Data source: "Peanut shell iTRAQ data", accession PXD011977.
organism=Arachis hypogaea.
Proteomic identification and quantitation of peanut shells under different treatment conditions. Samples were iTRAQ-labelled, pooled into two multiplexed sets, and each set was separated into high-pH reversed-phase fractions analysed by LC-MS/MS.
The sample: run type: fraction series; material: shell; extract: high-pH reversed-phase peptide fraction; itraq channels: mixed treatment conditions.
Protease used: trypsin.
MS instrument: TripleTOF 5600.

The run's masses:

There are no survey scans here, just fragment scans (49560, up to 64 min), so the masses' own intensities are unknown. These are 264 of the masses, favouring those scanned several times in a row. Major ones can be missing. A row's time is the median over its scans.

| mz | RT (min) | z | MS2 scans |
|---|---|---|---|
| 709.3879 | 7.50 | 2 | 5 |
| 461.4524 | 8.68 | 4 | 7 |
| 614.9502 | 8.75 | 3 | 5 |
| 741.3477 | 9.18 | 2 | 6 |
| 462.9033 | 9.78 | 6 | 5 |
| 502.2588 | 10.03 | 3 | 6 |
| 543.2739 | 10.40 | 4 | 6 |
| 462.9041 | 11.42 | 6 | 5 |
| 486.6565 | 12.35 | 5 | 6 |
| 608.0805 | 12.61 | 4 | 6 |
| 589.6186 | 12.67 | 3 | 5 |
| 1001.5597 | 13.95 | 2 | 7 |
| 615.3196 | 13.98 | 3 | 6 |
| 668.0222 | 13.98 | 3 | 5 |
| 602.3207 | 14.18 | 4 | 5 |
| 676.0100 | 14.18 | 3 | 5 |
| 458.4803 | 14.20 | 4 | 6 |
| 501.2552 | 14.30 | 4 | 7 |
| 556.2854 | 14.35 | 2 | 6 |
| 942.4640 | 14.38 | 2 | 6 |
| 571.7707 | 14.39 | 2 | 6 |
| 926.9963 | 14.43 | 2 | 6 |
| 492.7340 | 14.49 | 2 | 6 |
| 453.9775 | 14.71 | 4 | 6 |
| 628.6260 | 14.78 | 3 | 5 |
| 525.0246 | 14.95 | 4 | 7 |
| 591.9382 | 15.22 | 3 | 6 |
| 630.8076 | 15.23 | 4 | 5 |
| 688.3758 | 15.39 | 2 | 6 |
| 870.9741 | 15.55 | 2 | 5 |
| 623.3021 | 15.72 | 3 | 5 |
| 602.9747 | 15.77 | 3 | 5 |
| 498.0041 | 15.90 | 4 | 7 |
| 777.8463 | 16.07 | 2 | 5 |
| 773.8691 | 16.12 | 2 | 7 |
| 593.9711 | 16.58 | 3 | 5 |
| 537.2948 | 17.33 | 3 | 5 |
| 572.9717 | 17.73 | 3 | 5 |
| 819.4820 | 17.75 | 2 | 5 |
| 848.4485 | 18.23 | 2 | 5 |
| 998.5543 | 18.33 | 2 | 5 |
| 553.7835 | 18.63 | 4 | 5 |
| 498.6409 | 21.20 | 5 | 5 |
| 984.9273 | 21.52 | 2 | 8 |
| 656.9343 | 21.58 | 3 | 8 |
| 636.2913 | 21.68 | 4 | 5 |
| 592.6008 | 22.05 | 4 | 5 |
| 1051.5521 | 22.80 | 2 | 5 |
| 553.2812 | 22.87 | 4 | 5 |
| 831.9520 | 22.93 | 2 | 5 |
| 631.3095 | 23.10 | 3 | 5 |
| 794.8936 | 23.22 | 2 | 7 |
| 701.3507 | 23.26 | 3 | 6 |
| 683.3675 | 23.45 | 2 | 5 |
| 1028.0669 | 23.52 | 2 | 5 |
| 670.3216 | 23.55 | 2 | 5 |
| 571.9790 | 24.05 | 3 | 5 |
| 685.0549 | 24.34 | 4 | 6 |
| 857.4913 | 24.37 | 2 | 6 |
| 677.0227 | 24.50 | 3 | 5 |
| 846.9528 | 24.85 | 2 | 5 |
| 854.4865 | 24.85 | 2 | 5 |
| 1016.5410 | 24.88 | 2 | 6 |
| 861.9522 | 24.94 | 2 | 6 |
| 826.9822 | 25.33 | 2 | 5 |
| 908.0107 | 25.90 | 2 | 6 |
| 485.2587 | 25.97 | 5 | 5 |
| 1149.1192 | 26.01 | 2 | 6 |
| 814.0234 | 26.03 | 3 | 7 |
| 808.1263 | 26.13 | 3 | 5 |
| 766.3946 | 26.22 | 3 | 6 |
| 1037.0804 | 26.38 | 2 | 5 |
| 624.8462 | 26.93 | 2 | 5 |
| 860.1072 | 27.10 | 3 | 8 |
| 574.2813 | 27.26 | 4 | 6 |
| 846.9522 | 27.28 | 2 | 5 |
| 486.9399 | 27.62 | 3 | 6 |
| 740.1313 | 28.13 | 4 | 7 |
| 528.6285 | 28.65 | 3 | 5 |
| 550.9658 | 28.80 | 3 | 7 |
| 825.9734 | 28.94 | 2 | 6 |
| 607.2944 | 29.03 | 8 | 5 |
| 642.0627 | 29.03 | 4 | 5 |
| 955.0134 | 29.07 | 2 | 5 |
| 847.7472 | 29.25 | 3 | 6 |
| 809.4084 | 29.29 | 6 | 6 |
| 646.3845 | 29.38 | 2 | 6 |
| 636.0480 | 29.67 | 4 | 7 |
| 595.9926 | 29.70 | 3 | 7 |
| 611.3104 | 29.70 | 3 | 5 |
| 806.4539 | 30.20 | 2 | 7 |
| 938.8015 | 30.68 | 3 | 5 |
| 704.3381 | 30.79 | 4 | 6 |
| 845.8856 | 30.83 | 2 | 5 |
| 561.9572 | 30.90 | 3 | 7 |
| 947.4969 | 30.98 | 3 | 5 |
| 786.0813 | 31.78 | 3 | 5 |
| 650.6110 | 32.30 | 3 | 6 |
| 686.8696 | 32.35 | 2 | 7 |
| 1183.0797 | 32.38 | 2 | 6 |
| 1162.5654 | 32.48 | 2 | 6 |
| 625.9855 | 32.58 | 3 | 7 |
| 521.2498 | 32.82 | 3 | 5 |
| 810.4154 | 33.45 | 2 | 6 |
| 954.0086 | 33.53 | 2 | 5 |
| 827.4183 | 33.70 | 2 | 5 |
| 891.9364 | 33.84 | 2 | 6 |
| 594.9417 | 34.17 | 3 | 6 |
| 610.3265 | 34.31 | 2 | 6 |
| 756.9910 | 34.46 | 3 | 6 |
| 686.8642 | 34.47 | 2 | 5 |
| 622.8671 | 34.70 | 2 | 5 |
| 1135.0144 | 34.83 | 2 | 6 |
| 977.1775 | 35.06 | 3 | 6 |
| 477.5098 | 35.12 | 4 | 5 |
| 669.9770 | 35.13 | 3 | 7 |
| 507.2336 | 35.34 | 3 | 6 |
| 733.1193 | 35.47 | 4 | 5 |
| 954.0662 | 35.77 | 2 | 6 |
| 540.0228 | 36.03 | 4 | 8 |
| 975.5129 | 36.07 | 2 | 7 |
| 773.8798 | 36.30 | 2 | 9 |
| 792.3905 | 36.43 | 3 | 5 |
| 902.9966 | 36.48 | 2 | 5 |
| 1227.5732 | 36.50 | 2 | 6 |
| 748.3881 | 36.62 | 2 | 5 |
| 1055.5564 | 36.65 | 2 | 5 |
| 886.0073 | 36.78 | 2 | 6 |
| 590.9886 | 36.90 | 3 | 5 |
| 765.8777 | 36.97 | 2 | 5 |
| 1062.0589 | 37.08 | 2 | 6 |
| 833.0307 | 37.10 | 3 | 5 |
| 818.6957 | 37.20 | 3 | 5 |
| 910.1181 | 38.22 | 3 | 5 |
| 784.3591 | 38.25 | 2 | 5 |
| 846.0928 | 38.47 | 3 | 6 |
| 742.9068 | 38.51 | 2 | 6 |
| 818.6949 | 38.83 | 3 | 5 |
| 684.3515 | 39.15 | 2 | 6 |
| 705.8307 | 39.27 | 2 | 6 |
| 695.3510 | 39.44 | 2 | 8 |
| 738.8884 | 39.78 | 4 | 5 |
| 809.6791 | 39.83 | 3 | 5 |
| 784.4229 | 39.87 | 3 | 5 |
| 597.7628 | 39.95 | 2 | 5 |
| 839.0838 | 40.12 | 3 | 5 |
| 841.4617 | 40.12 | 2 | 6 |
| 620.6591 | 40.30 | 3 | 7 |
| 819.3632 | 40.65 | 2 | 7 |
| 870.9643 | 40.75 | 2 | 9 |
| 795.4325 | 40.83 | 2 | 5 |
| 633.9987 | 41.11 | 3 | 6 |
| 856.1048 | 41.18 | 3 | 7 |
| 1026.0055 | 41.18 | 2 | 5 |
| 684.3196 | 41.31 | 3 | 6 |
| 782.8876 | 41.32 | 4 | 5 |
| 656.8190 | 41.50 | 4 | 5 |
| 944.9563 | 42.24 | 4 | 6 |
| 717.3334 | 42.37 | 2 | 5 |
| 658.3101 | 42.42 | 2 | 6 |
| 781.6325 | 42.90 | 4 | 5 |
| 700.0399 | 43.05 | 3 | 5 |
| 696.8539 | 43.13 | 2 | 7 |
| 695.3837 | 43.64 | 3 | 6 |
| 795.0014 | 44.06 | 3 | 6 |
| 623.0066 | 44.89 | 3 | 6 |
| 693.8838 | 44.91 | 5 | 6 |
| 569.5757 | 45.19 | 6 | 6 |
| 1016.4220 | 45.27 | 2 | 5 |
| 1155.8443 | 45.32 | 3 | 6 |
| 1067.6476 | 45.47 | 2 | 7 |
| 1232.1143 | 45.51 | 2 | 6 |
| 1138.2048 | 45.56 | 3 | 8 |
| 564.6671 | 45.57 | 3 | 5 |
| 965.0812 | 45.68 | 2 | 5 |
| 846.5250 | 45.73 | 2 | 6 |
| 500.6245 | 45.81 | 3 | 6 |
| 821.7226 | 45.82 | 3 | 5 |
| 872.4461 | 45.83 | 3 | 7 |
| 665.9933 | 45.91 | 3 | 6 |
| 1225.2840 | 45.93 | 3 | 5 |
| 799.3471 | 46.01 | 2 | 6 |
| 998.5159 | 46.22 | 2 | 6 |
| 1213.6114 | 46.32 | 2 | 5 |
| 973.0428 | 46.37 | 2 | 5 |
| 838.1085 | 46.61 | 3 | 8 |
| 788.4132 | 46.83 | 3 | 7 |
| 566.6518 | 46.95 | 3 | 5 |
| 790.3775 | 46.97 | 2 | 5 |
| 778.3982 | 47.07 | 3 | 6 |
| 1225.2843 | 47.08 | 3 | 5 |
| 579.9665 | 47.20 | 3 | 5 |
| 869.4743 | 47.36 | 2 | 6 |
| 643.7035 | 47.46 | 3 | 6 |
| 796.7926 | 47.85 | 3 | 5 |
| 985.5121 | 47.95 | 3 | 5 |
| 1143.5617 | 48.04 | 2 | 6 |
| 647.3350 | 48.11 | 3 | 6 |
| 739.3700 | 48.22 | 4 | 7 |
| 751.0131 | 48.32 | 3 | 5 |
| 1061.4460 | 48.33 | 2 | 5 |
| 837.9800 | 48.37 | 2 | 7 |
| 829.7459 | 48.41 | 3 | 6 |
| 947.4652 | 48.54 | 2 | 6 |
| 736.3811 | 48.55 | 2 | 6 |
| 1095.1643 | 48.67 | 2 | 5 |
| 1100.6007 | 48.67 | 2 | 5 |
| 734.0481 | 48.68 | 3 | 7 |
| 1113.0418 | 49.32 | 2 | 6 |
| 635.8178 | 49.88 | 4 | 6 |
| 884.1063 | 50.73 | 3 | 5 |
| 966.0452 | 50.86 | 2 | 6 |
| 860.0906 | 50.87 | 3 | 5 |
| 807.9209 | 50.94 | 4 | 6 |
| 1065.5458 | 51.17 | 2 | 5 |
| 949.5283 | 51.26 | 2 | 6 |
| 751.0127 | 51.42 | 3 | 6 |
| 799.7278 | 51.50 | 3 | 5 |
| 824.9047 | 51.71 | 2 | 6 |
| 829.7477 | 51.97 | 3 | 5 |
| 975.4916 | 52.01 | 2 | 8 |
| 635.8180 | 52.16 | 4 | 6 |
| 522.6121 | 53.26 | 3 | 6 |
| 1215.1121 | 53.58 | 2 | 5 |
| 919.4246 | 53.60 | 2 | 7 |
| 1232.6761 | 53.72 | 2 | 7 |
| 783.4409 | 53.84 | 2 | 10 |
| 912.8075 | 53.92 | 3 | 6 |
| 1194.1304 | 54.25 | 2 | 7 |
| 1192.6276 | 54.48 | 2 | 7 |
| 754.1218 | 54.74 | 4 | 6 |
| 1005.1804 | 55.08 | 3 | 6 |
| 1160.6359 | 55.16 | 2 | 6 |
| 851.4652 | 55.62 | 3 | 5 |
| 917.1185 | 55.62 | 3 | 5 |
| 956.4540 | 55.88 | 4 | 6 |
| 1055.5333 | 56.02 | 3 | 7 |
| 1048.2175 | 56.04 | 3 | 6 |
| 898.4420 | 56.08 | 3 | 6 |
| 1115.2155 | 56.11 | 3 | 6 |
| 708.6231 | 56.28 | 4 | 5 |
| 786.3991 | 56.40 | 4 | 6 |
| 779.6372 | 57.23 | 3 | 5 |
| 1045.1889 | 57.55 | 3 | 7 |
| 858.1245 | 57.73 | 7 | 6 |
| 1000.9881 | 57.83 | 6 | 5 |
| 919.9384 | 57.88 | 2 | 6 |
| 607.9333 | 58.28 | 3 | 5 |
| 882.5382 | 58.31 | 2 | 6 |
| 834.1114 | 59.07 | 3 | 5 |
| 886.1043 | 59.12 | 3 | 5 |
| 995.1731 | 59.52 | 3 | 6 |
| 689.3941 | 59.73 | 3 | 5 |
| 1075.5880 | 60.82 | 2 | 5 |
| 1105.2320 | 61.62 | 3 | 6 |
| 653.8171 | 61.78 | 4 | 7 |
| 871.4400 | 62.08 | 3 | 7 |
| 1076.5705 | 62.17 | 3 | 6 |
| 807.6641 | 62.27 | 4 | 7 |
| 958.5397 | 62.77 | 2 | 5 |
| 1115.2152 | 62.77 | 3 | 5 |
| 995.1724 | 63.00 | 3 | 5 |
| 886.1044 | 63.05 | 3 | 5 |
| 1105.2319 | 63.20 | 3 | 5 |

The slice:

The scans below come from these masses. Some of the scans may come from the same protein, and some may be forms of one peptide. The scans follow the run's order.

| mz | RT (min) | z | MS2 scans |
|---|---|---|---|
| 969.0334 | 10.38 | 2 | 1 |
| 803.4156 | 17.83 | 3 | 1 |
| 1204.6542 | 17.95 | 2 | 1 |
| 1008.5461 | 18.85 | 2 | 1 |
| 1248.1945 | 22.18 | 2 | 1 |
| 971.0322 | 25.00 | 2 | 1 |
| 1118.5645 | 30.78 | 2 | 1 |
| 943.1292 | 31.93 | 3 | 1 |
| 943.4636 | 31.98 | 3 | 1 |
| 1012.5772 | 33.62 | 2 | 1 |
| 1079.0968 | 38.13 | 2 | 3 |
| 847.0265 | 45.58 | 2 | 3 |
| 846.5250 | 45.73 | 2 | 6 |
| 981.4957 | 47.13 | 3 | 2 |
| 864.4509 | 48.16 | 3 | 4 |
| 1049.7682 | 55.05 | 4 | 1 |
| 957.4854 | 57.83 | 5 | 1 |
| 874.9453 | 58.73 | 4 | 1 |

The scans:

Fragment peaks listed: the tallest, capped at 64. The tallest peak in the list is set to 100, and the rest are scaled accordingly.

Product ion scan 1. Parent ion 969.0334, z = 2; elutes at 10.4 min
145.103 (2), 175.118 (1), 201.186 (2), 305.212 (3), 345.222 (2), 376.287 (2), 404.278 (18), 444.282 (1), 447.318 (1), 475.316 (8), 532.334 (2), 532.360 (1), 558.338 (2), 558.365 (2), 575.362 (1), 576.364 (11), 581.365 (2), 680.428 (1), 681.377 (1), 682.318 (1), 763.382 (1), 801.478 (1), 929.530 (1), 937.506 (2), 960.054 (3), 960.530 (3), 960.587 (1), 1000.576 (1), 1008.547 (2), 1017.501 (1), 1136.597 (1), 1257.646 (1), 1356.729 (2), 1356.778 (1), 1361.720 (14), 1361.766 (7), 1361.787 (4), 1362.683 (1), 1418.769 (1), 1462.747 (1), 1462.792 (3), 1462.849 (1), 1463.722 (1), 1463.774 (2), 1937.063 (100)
Ranked matches:
* (itraq8)-VATPQQAQEVHVAVR - 99%
Protein: Triosephosphate isomerase (Ahy_B06g082725, A0A444YP41)
Peaks accounted for:
* 1937.063 = p
* 404.278 = b1
* 1361.720 = y12
* 576.364 = b3
* 475.316 = b2
* 305.212 = cleaved tag
* 960.054 = p-H2O^2
* 1462.792 = y13
* 960.530 = p-NH3^2
* 376.287 = a1
* 1008.547 = y9
* 937.506 = y8
* 558.365 = b3-H2O
* 345.222 = y3
* 1463.774 = y13+i
* 581.365 = y5
* 1356.729 = b10
* 175.118 = y1
* 680.428 = y6
* 929.530 = b6
* 682.318 = int(PQQAQE)
* 681.377 = y12^2
* 1257.646 = b9
* 447.318 = a2
* 1000.576 = b7
* 801.478 = b5
* 444.282 = y4
* 1136.597 = y10

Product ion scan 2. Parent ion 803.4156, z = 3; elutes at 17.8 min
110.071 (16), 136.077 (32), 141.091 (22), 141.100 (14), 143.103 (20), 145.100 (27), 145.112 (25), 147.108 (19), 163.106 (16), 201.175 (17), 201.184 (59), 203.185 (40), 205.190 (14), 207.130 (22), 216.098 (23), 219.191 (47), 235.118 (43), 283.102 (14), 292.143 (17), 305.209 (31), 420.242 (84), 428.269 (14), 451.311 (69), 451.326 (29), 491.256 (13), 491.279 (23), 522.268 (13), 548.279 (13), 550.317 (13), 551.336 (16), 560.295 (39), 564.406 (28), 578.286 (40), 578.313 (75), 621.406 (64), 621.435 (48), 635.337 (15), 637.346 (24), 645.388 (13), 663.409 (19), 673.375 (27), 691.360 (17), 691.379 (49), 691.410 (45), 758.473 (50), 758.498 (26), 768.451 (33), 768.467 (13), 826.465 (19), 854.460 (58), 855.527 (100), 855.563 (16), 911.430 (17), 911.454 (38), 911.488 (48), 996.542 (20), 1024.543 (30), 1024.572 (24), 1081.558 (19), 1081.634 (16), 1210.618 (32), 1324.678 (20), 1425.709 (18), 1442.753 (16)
Ranked matches:
* (itraq8)-DASLYGLGENTQPHGIK(itraq8) - 99%
Protein: Alpha-xylosidase (Ahy_A05g022241, A0A445D029)
Peaks accounted for:
* 855.527 = y5
* 420.242 = b1
* 578.313 = b3
* 451.311 = y1
* 854.460 = b5
* 758.473 = y4
* 691.379 = b4
* 621.435 = y3
* 911.488 = b6
* 235.118 = int(PH)
* 560.295 = b3-H2O
* 1210.618 = b9
* 136.077 = imm Y
* 305.209 = cleaved tag
* 564.406 = y2
* 673.375 = b4-H2O
* 1024.572 = b7
* 216.098 = int(NT)
* 491.279 = b2
* 1324.678 = b10
* 663.409 = a4
* 826.465 = a5
* 1081.558 = b8
* 1425.709 = b11
* 292.143 = int(PHG)
* 110.071 = imm H
* 428.269 = y5^2
* 550.317 = a3

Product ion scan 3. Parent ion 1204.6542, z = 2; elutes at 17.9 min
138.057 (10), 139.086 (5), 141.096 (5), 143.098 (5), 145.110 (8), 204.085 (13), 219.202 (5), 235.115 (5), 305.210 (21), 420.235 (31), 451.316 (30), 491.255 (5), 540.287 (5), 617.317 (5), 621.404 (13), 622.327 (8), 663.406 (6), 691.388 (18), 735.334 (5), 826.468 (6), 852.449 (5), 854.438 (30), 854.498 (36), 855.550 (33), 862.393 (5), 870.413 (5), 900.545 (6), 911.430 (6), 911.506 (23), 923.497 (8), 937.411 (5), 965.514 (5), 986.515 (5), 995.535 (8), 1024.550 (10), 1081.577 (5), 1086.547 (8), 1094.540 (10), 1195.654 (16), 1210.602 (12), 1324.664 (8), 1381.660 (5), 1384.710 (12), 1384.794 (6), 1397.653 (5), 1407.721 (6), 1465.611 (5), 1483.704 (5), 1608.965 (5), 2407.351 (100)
Same neutral mass as scan 2, in a different charge state and at about the same time. Shared peaks include that scan's b1, b4, b6, b7, b8, b9, b10 and y1.
Ranked matches:
* (itraq8)-DASLYGLGENTQPHGIK(itraq8) - 99%
Protein: Alpha-xylosidase (Ahy_A05g022241, A0A445D029)
Peaks accounted for:
* 855.550 = y5
* 420.235 = b1
* 854.438 = b5
* 451.316 = y1
* 911.506 = b6
* 305.210 = cleaved tag
* 691.388 = b4
* 1195.654 = p-H2O^2
* 621.404 = y3
* 1210.602 = b9
* 1384.710 = y10
* 1024.550 = b7
* 1324.664 = b10
* 1407.721 = b11-H2O
* 491.255 = b2
* 235.115 = int(PH)
* 986.515 = y16-NH3^2
* 1081.577 = b8

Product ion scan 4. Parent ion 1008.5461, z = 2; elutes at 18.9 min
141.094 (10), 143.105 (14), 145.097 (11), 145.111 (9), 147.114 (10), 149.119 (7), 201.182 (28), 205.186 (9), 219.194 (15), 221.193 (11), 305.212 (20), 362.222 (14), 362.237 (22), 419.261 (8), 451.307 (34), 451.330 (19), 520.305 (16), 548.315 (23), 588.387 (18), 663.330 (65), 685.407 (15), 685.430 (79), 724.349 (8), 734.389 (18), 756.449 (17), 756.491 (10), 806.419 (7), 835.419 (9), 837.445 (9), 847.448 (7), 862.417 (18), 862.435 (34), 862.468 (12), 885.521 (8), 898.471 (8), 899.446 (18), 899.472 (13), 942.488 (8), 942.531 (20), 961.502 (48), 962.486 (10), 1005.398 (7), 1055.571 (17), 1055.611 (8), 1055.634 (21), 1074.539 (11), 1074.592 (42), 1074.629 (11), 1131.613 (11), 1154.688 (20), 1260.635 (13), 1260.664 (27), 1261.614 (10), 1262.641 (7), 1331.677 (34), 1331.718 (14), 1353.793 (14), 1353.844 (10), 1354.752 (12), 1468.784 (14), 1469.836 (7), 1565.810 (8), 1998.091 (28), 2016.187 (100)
Ranked matches:
* (itraq8)-GWDAQVLGEAPHK(itraq8) - 99%
Protein: 2,3-bisphosphoglycerate-independent phosphoglycerate mutase (Ahy_A04g018609, A0A445DE35)
Peaks accounted for:
* 685.430 = y3
* 663.330 = b3
* 961.502 = b6
* 1074.592 = b7
* 1331.677 = b10
* 862.435 = b5
* 451.307 = y1
* 1260.664 = b9
* 548.315 = b2
* 362.237 = b1
* 942.531 = y6
* 305.212 = cleaved tag
* 1154.688 = y8
* 734.389 = b4
* 588.387 = y2
* 756.449 = y4
* 520.305 = a2
* 1468.784 = y11
* 1353.793 = y10
* 1131.613 = b8
* 885.521 = y5
* 1565.810 = b12
* 1055.611 = y7

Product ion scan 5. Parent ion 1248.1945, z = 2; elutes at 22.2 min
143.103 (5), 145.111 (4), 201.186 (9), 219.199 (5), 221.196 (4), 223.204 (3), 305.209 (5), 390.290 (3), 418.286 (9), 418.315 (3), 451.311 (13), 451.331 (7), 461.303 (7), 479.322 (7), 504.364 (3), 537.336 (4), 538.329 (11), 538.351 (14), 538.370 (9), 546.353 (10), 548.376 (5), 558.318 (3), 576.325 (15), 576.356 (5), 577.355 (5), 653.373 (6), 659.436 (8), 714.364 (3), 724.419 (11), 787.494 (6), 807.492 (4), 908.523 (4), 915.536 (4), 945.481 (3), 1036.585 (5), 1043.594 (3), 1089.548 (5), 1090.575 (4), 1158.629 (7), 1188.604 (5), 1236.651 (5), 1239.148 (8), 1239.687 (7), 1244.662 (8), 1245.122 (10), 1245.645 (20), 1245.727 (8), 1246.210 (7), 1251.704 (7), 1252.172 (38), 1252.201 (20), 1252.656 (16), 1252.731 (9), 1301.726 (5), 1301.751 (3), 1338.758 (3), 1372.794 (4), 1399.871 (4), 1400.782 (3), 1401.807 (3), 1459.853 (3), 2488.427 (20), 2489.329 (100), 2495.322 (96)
Ranked matches:
* (itraq8)-LQIQQQDSTIQTLQDK(itraq8) - 99%
Protein: Kinesin motor domain-containing protein (Ahy_A03g011180, A0A445DPX7)
Peaks accounted for:
* 1245.645 = b8
* 451.311 = y1
* 546.353 = b2
* 418.286 = b1
* 659.436 = b3
* 1239.148 = p-H2O^2
* 1239.687 = p-NH3^2
* 1158.629 = b7
* 787.494 = b4
* 305.209 = cleaved tag
* 1036.585 = y6
* 908.523 = y5
* 915.536 = b5
* 807.492 = y4
* 390.290 = a1
* 1043.594 = b6

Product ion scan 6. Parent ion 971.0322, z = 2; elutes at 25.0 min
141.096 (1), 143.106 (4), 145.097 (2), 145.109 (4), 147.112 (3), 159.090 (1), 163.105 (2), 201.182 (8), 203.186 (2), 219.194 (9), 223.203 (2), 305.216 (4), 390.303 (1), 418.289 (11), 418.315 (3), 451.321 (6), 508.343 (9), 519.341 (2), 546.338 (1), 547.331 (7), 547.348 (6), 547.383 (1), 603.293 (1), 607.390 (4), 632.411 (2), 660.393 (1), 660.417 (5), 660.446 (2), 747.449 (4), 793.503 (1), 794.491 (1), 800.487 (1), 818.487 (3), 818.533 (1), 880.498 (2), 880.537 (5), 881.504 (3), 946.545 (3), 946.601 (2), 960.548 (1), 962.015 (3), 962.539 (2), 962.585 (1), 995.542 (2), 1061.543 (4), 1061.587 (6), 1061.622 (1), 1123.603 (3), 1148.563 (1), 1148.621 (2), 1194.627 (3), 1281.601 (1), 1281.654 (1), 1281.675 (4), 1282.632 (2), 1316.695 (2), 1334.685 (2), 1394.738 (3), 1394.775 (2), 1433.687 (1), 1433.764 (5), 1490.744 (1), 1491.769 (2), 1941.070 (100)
Ranked matches:
* (itraq8)-IEISAQN(deam)SWVGK(itraq8) - 98%
Protein: Triosephosphate isomerase (Ahy_B06g082725, A0A444YP41)
Peaks accounted for:
* 1941.070 = p
* 418.289 = b1
* 508.343 = y2
* 547.331 = b2
* 1061.587 = b7
* 451.321 = y1
* 880.537 = y5
* 660.417 = b3
* 1433.764 = b10
* 607.390 = y3
* 1281.675 = y9
* 305.216 = cleaved tag
* 747.449 = b4
* 1123.603 = y7
* 818.487 = b5
* 962.015 = p-H2O^2
* 946.545 = b6
* 1194.627 = y8
* 995.542 = y6
* 1334.685 = b9
* 962.539 = p-NH3^2
* 1316.695 = b9-H2O
* 519.341 = a2
* 1148.621 = b8
* 1394.775 = y10
* 1491.769 = b11+i
* 632.411 = a3
* 159.090 = imm W
* 390.303 = a1
* 800.487 = b5-H2O
* 1490.744 = b11
* 793.503 = y4

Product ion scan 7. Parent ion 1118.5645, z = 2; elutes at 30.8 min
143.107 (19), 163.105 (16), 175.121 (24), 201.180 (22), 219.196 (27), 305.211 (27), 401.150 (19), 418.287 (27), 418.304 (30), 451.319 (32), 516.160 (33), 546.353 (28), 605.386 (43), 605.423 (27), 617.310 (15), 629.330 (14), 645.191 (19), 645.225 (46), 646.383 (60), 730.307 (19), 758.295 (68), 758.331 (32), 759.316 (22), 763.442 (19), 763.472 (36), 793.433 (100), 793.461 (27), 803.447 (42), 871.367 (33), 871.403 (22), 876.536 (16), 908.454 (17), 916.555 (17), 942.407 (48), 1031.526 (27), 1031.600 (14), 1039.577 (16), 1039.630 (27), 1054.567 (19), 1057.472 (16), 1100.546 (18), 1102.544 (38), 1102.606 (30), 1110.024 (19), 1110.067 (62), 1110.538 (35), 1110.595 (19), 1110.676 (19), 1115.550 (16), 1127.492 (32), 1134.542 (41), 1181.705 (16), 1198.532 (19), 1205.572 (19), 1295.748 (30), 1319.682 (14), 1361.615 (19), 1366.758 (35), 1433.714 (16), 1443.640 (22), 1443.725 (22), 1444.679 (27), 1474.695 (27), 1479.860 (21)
Ranked matches:
* (itraq8)-IQQENNAPEDFPNFIR - 99%
Protein: peptidylprolyl isomerase (Ahy_B02g057901, A0A445AD11)
Peaks accounted for:
* 793.433 = y6
* 1110.067 = p-NH3^2
* 646.383 = y5
* 803.447 = b4
* 1134.542 = y9
* 418.304 = b1
* 1102.606 = b7
* 546.353 = b2
* 305.211 = cleaved tag
* 1031.526 = b6
* 175.121 = y1
* 1443.725 = b10
* 1205.572 = y10
* 908.454 = y7
* 1433.714 = y12
* 629.330 = y5-NH3
* 1319.682 = y11

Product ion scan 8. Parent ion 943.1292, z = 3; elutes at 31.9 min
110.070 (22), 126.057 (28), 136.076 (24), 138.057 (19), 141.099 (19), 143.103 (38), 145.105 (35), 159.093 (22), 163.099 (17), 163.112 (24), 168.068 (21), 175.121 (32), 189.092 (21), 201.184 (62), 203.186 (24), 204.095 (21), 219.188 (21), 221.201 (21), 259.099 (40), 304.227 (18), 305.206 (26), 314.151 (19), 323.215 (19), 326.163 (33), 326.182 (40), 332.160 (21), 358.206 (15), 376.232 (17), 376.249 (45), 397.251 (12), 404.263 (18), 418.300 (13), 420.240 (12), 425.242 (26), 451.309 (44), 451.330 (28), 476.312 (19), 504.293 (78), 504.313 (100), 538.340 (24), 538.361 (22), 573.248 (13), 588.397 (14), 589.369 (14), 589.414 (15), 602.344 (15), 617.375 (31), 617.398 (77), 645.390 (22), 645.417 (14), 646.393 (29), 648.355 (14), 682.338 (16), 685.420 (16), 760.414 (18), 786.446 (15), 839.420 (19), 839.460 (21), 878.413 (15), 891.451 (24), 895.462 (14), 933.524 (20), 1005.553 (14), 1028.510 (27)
Ranked matches:
* (itraq8)-AQIPLDVIWNDDDHMDGHK(itraq8) - 99%
Protein: Alpha-xylosidase (Ahy_A05g022241, A0A445D029)
Peaks accounted for:
* 504.313 = b2
* 617.398 = b3
* 376.249 = b1
* 451.309 = y1
* 326.163 = int(PLD)
* 1028.510 = y6
* 425.242 = int(PLDV)
* 305.206 = cleaved tag
* 891.451 = y5
* 645.390 = y3
* 110.070 = imm H
* 159.093 = imm W
* 476.312 = a2
* 323.215 = y3^2
* 760.414 = y4
* 589.414 = a3
* 588.397 = y2

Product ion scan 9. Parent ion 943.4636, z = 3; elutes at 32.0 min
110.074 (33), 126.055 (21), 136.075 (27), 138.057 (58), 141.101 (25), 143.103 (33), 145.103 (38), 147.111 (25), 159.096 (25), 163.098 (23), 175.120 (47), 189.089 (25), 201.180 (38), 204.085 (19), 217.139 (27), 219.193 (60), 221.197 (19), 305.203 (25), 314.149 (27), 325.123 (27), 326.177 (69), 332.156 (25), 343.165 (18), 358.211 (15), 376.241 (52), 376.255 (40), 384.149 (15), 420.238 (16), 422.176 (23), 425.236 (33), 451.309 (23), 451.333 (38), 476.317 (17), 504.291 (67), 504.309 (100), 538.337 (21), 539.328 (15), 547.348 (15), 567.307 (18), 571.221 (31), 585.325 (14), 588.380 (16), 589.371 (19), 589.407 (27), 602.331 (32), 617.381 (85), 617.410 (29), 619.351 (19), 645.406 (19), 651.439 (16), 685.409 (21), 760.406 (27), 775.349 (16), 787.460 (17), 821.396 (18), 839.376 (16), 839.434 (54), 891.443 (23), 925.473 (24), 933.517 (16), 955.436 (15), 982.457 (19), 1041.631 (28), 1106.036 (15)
Ranked matches:
* (itraq8)-AQIPLDVIWNDDDHMDGHK(itraq8) selected as M+1 - 80%
* (itraq8)-AQIPLDVIWN(deam)DDDHMDGHK(itraq8) - 15%
A deamidated peptide is hard to tell from a heavier isotope of the unmodified one.
Protein: Alpha-xylosidase (Ahy_A05g022241, A0A445D029)
Fragments explained for the leading candidate:
* 504.309 = b2
* 617.381 = b3
* 326.177 = int(PLD)
* 376.255 = b1
* 110.074 = imm H
* 425.236 = int(PLDV)
* 1041.631 = b7
* 589.407 = a3
* 760.406 = y4
* 891.443 = y5
* 451.309 = y1
* 645.406 = y3
* 476.317 = a2
* 588.380 = y2
* 1106.036 = y16^2

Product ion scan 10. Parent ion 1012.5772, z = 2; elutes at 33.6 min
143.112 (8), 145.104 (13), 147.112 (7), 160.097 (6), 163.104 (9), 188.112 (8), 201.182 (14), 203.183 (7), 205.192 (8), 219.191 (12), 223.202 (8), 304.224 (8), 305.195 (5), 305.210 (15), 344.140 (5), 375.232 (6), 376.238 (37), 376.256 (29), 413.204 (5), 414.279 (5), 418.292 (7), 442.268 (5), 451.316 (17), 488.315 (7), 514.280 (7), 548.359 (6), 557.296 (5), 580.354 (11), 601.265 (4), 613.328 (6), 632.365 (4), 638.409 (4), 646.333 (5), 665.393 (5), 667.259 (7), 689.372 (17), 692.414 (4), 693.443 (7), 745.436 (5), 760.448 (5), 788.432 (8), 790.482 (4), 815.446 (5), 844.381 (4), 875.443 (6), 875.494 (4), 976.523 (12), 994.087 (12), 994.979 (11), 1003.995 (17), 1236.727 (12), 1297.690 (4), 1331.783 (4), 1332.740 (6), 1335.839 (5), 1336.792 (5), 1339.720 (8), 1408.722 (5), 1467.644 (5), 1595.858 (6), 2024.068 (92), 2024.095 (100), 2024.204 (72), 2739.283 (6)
Ranked matches:
* (itraq8)-APTDVSTILELEK(itraq8) - 99%
Protein: Protein odr-4 homolog (Ahy_A07g036685, A0A445CGQ3)
Peaks accounted for:
* 376.256 = b1
* 451.316 = y1
* 689.372 = b4
* 305.210 = cleaved tag
* 976.523 = b7
* 1236.727 = y8
* 580.354 = y2
* 788.432 = b5
* 693.443 = y3
* 760.448 = a5
* 1335.839 = y9
* 1331.783 = b10
* 875.494 = b6

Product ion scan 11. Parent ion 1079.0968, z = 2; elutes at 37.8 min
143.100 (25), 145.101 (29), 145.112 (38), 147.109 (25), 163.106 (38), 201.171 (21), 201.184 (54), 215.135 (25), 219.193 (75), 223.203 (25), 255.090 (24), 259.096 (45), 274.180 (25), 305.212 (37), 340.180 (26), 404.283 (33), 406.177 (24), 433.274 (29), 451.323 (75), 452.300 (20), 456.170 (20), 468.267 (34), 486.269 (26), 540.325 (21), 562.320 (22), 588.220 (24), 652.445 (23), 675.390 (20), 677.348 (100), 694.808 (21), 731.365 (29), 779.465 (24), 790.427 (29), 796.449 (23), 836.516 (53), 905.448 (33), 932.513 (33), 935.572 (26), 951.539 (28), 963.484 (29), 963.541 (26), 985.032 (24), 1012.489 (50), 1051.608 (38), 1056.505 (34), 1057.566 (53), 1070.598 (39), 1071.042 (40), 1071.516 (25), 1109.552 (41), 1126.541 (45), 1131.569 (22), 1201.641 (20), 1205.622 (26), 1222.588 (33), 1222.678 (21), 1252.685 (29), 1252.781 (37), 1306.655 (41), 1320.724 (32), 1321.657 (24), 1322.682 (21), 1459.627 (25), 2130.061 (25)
Ranked matches:
* (itraq8)-QEDIDGFLVGGASLK(itraq8) - 99%
Protein: Triosephosphate isomerase (Ahy_B06g082725, A0A444YP41)
Peaks accounted for:
* 677.348 = b3
* 451.323 = y1
* 836.516 = y6
* 1109.552 = b7
* 1070.598 = p-NH3^2
* 305.212 = cleaved tag
* 1252.781 = y10
* 905.448 = b5
* 1222.588 = b8
* 433.274 = b1
* 790.427 = b4
* 1205.622 = b8-NH3
* 935.572 = y7
* 779.465 = y5
* 1321.657 = b9
* 562.320 = b2
* 1322.682 = b9+i
* 675.390 = y11-H2O^2

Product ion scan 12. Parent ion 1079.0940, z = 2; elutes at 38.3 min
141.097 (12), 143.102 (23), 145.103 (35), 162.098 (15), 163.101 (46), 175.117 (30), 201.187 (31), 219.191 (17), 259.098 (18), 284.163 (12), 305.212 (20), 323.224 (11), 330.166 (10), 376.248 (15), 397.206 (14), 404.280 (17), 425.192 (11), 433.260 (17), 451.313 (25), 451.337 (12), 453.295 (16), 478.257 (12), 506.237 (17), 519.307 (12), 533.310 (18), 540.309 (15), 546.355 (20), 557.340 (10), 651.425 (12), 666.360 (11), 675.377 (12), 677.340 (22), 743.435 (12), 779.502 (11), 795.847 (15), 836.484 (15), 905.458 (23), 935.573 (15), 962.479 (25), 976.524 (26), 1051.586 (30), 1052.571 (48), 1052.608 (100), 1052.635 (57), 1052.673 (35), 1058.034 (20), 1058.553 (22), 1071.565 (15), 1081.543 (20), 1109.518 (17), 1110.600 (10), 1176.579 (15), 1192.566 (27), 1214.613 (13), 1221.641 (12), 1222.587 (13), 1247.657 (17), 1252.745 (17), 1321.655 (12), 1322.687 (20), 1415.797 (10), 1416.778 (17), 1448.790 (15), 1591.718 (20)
The same precursor as scan 11 and at about the same time. Recurring here: that scan's b3, b5, b8, b9, y1 and y7.
Ranked matches:
* (itraq8)-QEDIDGFLVGGASLK(itraq8) - 99%
Protein: Triosephosphate isomerase (Ahy_B06g082725, A0A444YP41)
Peaks accounted for:
* 451.313 = y1
* 962.479 = b6
* 905.458 = b5
* 677.340 = b3
* 1081.543 = a7
* 305.212 = cleaved tag
* 1252.745 = y10
* 433.260 = b1
* 1109.518 = b7
* 836.484 = y6
* 935.573 = y7
* 1222.587 = b8
* 651.425 = y3
* 675.377 = y11-H2O^2
* 1321.655 = b9
* 779.502 = y5

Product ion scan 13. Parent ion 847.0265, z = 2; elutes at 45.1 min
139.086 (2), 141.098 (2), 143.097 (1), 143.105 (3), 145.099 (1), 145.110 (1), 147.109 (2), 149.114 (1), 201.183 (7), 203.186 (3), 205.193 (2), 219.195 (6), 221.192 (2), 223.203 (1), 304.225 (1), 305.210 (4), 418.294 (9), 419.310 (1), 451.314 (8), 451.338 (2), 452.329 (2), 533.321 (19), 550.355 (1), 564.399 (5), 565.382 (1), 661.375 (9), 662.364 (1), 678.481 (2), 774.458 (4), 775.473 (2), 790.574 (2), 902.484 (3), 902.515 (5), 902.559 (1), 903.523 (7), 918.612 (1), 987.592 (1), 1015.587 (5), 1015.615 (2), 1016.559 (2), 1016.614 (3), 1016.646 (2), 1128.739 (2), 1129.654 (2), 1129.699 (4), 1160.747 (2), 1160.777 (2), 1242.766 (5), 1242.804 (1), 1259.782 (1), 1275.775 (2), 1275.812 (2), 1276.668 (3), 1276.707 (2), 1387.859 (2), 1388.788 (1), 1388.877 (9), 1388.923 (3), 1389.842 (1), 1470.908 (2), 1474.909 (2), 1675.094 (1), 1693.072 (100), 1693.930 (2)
Ranked matches:
* (itraq8)-LDQLQ(deam)LLLK(itraq8) - 65%
* (itraq8)-LDQ(deam)LQLLLK(itraq8) - 20%
Too few site-determining ions to place the modification firmly.
Protein: 2,3-bisphosphoglycerate-independent phosphoglycerate mutase (Ahy_A04g018609, A0A445DE35)
Fragments explained for the leading candidate:
* 1693.072 = p
* 533.321 = b2
* 661.375 = b3
* 418.294 = b1
* 451.314 = y1
* 903.523 = b5
* 564.399 = y2
* 1242.766 = b8
* 774.458 = b4
* 1129.699 = b7
* 305.210 = cleaved tag
* 1016.614 = b6
* 775.473 = b4+i
* 1275.775 = y8
* 790.574 = y4
* 1160.747 = y7
* 902.559 = y5-NH3

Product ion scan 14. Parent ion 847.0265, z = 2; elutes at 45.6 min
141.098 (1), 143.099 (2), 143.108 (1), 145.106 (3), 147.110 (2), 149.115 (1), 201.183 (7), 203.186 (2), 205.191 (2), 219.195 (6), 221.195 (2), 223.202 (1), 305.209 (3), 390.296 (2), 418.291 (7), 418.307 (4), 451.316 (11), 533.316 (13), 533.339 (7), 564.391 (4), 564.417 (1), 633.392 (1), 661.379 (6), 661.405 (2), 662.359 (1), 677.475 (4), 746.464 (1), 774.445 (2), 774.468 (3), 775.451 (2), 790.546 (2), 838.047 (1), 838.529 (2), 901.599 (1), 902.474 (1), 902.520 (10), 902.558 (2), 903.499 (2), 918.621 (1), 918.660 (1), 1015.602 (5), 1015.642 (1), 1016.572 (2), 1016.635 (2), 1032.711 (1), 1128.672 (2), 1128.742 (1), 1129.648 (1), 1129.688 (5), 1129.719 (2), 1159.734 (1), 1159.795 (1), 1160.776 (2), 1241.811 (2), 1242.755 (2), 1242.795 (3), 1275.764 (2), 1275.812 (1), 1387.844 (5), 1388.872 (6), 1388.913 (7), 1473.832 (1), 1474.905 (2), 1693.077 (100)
Ranked matches:
* (itraq8)-LDQLQLLLK(itraq8) selected as M+1 - 60%
* (itraq8)-LDQ(deam)LQLLLK(itraq8) - 15%
* (itraq8)-LDQLQ(deam)LLLK(itraq8) - 10%
Protein: 2,3-bisphosphoglycerate-independent phosphoglycerate mutase (Ahy_A04g018609, A0A445DE35)
Fragments explained for the leading candidate:
* 533.316 = b2
* 451.316 = y1
* 902.520 = b5
* 418.291 = b1
* 661.379 = b3
* 1015.602 = b6
* 1129.688 = b7+i
* 564.391 = y2
* 677.475 = y3
* 774.468 = b4
* 305.209 = cleaved tag
* 1242.795 = b8+i
* 790.546 = y4
* 1128.672 = b7
* 1241.811 = b8
* 390.296 = a1
* 1159.795 = y7
* 746.464 = a4
* 918.621 = y5
* 838.047 = p-NH3^2
* 633.392 = a3
* 901.599 = y5-NH3

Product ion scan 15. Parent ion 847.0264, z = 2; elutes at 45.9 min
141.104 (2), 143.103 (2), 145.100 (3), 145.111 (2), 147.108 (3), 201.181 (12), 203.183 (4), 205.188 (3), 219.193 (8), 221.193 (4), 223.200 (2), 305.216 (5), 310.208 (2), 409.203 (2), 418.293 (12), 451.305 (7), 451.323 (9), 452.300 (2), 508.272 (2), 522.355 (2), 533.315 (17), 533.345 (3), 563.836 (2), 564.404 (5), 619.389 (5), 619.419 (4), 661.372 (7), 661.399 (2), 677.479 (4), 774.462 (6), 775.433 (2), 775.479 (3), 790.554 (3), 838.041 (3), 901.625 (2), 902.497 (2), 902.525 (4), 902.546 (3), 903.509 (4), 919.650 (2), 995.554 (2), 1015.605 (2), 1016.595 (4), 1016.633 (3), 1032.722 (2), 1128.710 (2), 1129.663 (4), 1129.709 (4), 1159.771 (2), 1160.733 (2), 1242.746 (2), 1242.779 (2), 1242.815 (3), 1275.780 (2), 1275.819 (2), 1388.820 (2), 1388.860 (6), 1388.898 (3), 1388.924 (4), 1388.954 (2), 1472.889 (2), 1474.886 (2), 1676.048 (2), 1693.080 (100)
Ranked matches:
* (itraq8)-LDQLQ(deam)LLLK(itraq8) - 95%
Protein: 2,3-bisphosphoglycerate-independent phosphoglycerate mutase (Ahy_A04g018609, A0A445DE35)
Peaks accounted for:
* 1693.080 = p
* 533.315 = b2
* 418.293 = b1
* 451.323 = y1
* 661.372 = b3
* 774.462 = b4
* 564.404 = y2
* 305.216 = cleaved tag
* 1129.663 = b7
* 903.509 = b5
* 677.479 = y3
* 1016.595 = b6
* 902.546 = y5-NH3
* 790.554 = y4
* 838.041 = p-H2O^2
* 1160.733 = y7
* 1242.746 = b8
* 919.650 = y5
* 1275.780 = y8
* 1032.722 = y6

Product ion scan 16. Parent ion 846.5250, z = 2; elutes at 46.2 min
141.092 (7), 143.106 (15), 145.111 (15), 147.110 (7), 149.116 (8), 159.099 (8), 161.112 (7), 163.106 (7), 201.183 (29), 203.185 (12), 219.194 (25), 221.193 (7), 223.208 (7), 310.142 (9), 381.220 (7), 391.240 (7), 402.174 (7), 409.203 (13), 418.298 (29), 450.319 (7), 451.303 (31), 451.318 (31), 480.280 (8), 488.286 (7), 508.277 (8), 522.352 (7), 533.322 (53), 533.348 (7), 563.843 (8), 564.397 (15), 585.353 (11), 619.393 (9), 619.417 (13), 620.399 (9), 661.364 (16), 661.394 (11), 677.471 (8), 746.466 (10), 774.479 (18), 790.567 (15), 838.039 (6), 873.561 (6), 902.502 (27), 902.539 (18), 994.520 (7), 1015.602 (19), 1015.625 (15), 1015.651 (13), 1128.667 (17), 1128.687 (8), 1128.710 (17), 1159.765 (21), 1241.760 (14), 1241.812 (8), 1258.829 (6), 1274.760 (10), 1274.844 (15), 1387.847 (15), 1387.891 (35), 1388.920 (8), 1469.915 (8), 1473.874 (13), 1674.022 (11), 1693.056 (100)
Against scan 15, the neutral mass is about 1.00 Da lighter. Recurring here: scan 15's b1, b2, b4, y1, y2, y3 and y4. Shifted by that mass: that scan's b6 to 1015.602, b8 to 1241.760, y8 to 1274.760.
Ranked matches:
* (itraq8)-LDQLQLLLK(itraq8) - 99%
Protein: 2,3-bisphosphoglycerate-independent phosphoglycerate mutase (Ahy_A04g018609, A0A445DE35)
Peaks accounted for:
* 533.322 = b2
* 451.303 = y5-NH3^2
* 451.318 = y1
* 418.298 = b1
* 1159.765 = y7
* 1015.602 = b6
* 902.539 = b5
* 774.479 = b4
* 564.397 = y2
* 790.567 = y4
* 1241.760 = b8
* 661.394 = b3
* 746.466 = a4
* 1274.760 = y8
* 1128.687 = b7
* 677.471 = y3
* 838.039 = p-NH3^2

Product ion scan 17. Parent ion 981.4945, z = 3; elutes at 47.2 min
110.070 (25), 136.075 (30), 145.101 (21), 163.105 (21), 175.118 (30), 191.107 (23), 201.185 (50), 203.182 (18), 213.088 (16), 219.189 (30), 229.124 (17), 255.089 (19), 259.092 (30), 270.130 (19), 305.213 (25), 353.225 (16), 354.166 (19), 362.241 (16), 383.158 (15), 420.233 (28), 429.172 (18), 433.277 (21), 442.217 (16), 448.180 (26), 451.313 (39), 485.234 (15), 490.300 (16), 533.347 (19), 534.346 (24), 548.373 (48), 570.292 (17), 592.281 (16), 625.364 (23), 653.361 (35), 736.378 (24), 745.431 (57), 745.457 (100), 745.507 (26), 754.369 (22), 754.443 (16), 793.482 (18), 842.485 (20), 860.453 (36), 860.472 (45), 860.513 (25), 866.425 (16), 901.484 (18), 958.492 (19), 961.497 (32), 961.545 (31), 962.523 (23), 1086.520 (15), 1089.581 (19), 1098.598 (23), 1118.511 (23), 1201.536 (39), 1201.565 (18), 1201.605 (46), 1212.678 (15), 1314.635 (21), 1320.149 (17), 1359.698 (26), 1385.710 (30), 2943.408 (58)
Ranked matches:
* (itraq8)-GAGYTFGQDIAAQFNHTNGLSLISR - 99%
Protein: protein-serine/threonine phosphatase (Ahy_B03g062670, A0A444ZV74)
Peaks accounted for:
* 745.457 = y7
* 653.361 = b4
* 136.075 = imm Y
* 175.118 = y1
* 1385.710 = b11
* 448.180 = int(FGQD)
* 110.070 = imm H
* 305.213 = cleaved tag
* 736.378 = b5-H2O
* 625.364 = a4
* 1314.635 = b10
* 433.277 = b2
* 842.485 = y8-NH3
* 958.492 = b7
* 901.484 = b6
* 1201.565 = b9
* 490.300 = b3
* 362.241 = b1
* 1086.520 = b8

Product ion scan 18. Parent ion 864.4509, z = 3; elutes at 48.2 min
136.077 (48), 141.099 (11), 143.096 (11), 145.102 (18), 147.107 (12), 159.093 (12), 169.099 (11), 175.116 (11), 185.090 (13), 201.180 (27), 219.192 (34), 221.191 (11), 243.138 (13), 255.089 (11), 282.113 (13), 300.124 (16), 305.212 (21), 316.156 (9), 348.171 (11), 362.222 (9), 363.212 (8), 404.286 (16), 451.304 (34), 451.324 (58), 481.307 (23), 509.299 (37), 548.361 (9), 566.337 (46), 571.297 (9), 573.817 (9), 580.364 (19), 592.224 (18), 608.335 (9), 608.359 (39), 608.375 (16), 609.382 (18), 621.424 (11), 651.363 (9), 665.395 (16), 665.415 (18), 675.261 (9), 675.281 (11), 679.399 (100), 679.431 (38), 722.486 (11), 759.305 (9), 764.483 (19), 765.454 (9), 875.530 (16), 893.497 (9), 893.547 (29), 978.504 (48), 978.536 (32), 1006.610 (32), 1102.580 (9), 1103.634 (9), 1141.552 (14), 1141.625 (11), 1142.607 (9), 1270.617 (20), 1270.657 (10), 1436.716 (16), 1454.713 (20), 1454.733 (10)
Ranked matches:
* (itraq8)-GFVAPSDYETTLIEVVDK(itraq8) - 99%
Protein: 2,3-bisphosphoglycerate-independent phosphoglycerate mutase (Ahy_A04g018609, A0A445DE35)
Peaks accounted for:
* 679.399 = b4
* 451.324 = y1
* 978.504 = b7
* 136.077 = imm Y
* 566.337 = y2
* 509.299 = b2
* 1006.610 = y6
* 893.547 = y5
* 481.307 = a2
* 305.212 = cleaved tag
* 1270.617 = b9
* 1454.713 = b11-H2O
* 764.483 = y4
* 580.364 = a3
* 665.415 = y3
* 592.224 = int(PSDYE)
* 875.530 = y5-H2O
* 608.375 = b3
* 1141.552 = b8
* 185.090 = int(PS)
* 169.099 = int(AP)
* 141.099 = int(AP-CO)
* 362.222 = b1

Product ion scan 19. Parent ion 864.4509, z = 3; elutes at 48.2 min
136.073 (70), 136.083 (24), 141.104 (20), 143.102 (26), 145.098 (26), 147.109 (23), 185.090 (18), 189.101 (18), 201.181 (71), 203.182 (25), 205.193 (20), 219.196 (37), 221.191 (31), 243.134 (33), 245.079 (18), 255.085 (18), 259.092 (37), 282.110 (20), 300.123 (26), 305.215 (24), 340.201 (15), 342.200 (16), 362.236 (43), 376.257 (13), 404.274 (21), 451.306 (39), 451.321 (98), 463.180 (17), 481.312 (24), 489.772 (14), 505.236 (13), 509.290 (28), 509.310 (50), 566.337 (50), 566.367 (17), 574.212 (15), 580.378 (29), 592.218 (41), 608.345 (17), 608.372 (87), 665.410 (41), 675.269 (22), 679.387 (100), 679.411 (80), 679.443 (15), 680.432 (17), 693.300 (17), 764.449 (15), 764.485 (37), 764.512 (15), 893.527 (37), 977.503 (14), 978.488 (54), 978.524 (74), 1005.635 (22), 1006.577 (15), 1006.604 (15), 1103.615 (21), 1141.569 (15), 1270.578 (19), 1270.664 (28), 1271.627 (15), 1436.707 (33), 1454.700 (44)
Same precursor as scan 18 and at about the same time. Shared peaks include that scan's b3, b4, b7, y1, y3, y4, y5 and y6.
Ranked matches:
* (itraq8)-GFVAPSDYETTLIEVVDK(itraq8) - 99%
Protein: 2,3-bisphosphoglycerate-independent phosphoglycerate mutase (Ahy_A04g018609, A0A445DE35)
Peaks accounted for:
* 451.321 = y1
* 608.372 = b3
* 679.411 = b4
* 978.524 = b7
* 136.073 = imm Y
* 509.310 = b2
* 1454.700 = b11-H2O
* 362.236 = b1
* 665.410 = y3
* 592.218 = int(PSDYE)
* 893.527 = y5
* 764.485 = y4
* 243.134 = int(IE)
* 580.378 = a3
* 300.123 = int(PSD)
* 305.215 = cleaved tag
* 481.312 = a2
* 282.110 = int(PSD-H2O)
* 185.090 = int(PS)
* 463.180 = int(PSDY)
* 342.200 = int(IEV)
* 1006.604 = y6

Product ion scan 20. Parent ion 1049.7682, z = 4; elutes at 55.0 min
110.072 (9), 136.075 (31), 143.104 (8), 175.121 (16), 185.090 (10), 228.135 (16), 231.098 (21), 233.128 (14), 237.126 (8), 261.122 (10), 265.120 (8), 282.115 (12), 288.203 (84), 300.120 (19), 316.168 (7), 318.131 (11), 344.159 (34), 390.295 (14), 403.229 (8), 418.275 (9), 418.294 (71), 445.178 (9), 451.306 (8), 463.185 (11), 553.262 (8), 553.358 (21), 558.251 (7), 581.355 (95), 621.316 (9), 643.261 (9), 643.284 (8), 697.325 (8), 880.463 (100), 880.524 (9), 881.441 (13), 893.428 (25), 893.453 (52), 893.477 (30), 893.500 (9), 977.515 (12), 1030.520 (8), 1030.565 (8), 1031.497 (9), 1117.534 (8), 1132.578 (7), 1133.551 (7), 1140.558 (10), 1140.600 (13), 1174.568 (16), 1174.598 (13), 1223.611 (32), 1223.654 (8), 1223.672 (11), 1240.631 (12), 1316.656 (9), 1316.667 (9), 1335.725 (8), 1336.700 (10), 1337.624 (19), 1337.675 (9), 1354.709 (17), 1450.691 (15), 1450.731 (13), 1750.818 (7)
Ranked matches:
* (itraq8)-LYPSDPYTLYTTDISAINLNADLYGSHPVYMDLR - 99%
Protein: Alpha-xylosidase (Ahy_A05g022241, A0A445D029)
Peaks accounted for:
* 880.463 = b5
* 581.355 = b2
* 288.203 = y2
* 418.294 = b1
* 893.453 = y7
* 1223.611 = b8-H2O
* 136.075 = imm Y
* 553.358 = a2
* 1337.624 = y11
* 300.120 = int(PSD)
* 1354.709 = b9
* 175.121 = y1
* 228.135 = int(IN)
* 1174.568 = y10
* 390.295 = a1
* 233.128 = int(YP-CO)
* 1140.600 = b7
* 1450.731 = y12
* 282.115 = int(GSH)
* 977.515 = b6
* 463.185 = int(YPSD)
* 318.131 = int(TTD)
* 261.122 = int(YP)
* 185.090 = int(PS)
* 1336.700 = b9-H2O
* 445.178 = int(YGSH)
* 110.072 = imm H
* 403.229 = y3
* 1117.534 = y9
* 1030.520 = y8
* 265.120 = int(YT)
* 697.325 = y5
* 237.126 = int(YT-CO)
* 1750.818 = y15

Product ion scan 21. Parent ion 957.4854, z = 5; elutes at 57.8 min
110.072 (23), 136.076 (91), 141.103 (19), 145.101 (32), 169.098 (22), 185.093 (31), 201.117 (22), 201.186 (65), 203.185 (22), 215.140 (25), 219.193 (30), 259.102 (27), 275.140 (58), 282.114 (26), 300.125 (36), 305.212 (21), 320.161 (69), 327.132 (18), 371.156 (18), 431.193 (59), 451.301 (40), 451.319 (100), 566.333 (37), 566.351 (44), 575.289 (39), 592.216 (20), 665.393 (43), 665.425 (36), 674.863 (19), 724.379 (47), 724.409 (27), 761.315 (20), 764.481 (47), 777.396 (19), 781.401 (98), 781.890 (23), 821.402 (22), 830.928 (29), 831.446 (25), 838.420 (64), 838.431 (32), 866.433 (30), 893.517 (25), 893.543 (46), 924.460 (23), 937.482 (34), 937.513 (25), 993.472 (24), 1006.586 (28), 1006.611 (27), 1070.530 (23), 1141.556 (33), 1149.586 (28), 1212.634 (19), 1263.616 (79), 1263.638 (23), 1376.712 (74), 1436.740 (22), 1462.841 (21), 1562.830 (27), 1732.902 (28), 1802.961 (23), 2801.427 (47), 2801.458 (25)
Against scan 18, this peptide measures about 2192.06 Da heavier. The peaks in common include that scan's y1, y2, y3, y4 and y6.
Ranked matches:
* (itraq8)-FRNDVPDGGLANVAATVMNLHGFVAPSDYETTLIEVVDK(itraq8) - 60%
Protein: 2,3-bisphosphoglycerate-independent phosphoglycerate mutase (Ahy_A04g018609, A0A445DE35), if the peptide is right
Peaks accounted for:
* 451.319 = y1
* 136.076 = imm Y
* 764.481 = y4
* 566.351 = y2
* 665.425 = y3
* 1006.611 = y6
* 1562.830 = y26^2
* 893.517 = y5
* 110.072 = imm H
* 305.212 = cleaved tag
* 1212.634 = y19^2

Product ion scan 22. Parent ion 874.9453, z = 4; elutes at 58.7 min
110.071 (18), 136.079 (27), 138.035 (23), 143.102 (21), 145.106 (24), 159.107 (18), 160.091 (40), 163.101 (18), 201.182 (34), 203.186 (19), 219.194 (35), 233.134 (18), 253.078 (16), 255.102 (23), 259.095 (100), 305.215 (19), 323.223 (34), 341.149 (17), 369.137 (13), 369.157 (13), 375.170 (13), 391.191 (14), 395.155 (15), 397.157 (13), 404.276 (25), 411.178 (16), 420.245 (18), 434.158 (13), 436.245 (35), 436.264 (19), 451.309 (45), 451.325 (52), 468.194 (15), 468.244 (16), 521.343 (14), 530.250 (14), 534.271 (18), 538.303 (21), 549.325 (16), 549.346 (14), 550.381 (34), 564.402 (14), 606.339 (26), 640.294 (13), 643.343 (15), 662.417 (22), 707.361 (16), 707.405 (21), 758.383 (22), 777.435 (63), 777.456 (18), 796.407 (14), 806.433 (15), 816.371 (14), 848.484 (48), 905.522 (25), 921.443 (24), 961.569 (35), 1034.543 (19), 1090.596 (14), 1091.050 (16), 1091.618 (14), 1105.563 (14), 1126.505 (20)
Ranked matches:
* (itraq8)-MILDAIEQVGGIYVVTADHGNAEDMVK(itraq8) - 90%
Protein: 2,3-bisphosphoglycerate-independent phosphoglycerate mutase (Ahy_A04g018609, A0A445DE35)
Peaks accounted for:
* 451.325 = y1
* 848.484 = b5
* 436.245 = b1
* 961.569 = b6
* 550.381 = y2
* 136.079 = imm Y
* 662.417 = b3
* 305.215 = cleaved tag
* 110.071 = imm H
* 777.456 = b4
* 549.346 = b2
* 1090.596 = b7
* 796.407 = y12^2
* 391.191 = int(GGIY)
* 521.343 = a2

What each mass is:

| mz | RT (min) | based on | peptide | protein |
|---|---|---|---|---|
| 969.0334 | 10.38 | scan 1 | (itraq8)-VATPQQAQEVHVAVR | Triosephosphate isomerase (A0A444YP41) |
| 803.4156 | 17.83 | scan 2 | (itraq8)-DASLYGLGENTQPHGIK(itraq8) | Alpha-xylosidase (A0A445D029) |
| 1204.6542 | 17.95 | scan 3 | (itraq8)-DASLYGLGENTQPHGIK(itraq8) | Alpha-xylosidase (A0A445D029) |
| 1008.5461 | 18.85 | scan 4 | (itraq8)-GWDAQVLGEAPHK(itraq8) | 2,3-bisphosphoglycerate-independent phosphoglycerate mutase (A0A445DE35) |
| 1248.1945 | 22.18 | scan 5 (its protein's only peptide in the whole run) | (itraq8)-LQIQQQDSTIQTLQDK(itraq8) | Kinesin motor domain-containing protein (A0A445DPX7) (rests on one peptide) |
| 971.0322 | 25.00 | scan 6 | (itraq8)-IEISAQN(deam)SWVGK(itraq8) | Triosephosphate isomerase (A0A444YP41) |
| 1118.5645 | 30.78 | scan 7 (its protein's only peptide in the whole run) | (itraq8)-IQQENNAPEDFPNFIR | peptidylprolyl isomerase (A0A445AD11) (rests on one peptide) |
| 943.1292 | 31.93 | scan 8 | (itraq8)-AQIPLDVIWNDDDHMDGHK(itraq8) | Alpha-xylosidase (A0A445D029) |
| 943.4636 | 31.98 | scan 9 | (itraq8)-AQIPLDVIWNDDDHMDGHK(itraq8) selected as M+1 (uncertain) | Alpha-xylosidase (A0A445D029) |
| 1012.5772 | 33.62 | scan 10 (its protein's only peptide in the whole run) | (itraq8)-APTDVSTILELEK(itraq8) | Protein odr-4 homolog (A0A445CGQ3) (rests on one peptide) |
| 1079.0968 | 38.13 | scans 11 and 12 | (itraq8)-QEDIDGFLVGGASLK(itraq8) | Triosephosphate isomerase (A0A444YP41) |
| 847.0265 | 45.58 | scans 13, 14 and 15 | (itraq8)-LDQLQ(deam)LLLK(itraq8) | 2,3-bisphosphoglycerate-independent phosphoglycerate mutase (A0A445DE35) |
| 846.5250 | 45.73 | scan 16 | (itraq8)-LDQLQLLLK(itraq8) | 2,3-bisphosphoglycerate-independent phosphoglycerate mutase (A0A445DE35) |
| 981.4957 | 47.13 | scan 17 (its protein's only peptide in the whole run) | (itraq8)-GAGYTFGQDIAAQFNHTNGLSLISR | protein-serine/threonine phosphatase (A0A444ZV74) (rests on one peptide) |
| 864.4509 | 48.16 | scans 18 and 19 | (itraq8)-GFVAPSDYETTLIEVVDK(itraq8) | 2,3-bisphosphoglycerate-independent phosphoglycerate mutase (A0A445DE35) |
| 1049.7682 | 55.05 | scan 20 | (itraq8)-LYPSDPYTLYTTDISAINLNADLYGSHPVYMDLR | Alpha-xylosidase (A0A445D029) |
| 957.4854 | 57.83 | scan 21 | (itraq8)-FRNDVPDGGLANVAATVMNLHGFVAPSDYETTLIEVVDK(itraq8) (uncertain) | 2,3-bisphosphoglycerate-independent phosphoglycerate mutase (A0A445DE35), if the peptide is right |
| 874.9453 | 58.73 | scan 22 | (itraq8)-MILDAIEQVGGIYVVTADHGNAEDMVK(itraq8) | 2,3-bisphosphoglycerate-independent phosphoglycerate mutase (A0A445DE35) |

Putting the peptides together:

- Scans 1, 6, 11 and 12: 3 peptides of Triosephosphate isomerase (Ahy_B06g082725, A0A444YP41). These scans cover residues 121-132, 256-270 and 304-318 of its 336 residues.
- Scans 2, 3, 8, 9 and 20: 3 peptides of Alpha-xylosidase (Ahy_A05g022241, A0A445D029). These scans cover residues 179-229 and 348-366 of its 944 residues.
- Scans 4, 13, 14, 15, 16, 18, 19 and 22: 4 peptides of 2,3-bisphosphoglycerate-independent phosphoglycerate mutase (Ahy_A04g018609, A0A445DE35). These scans cover residues 144-152, 225-237, 455-481 and 543-560 of its 560 residues. Scan 21 may belong here too.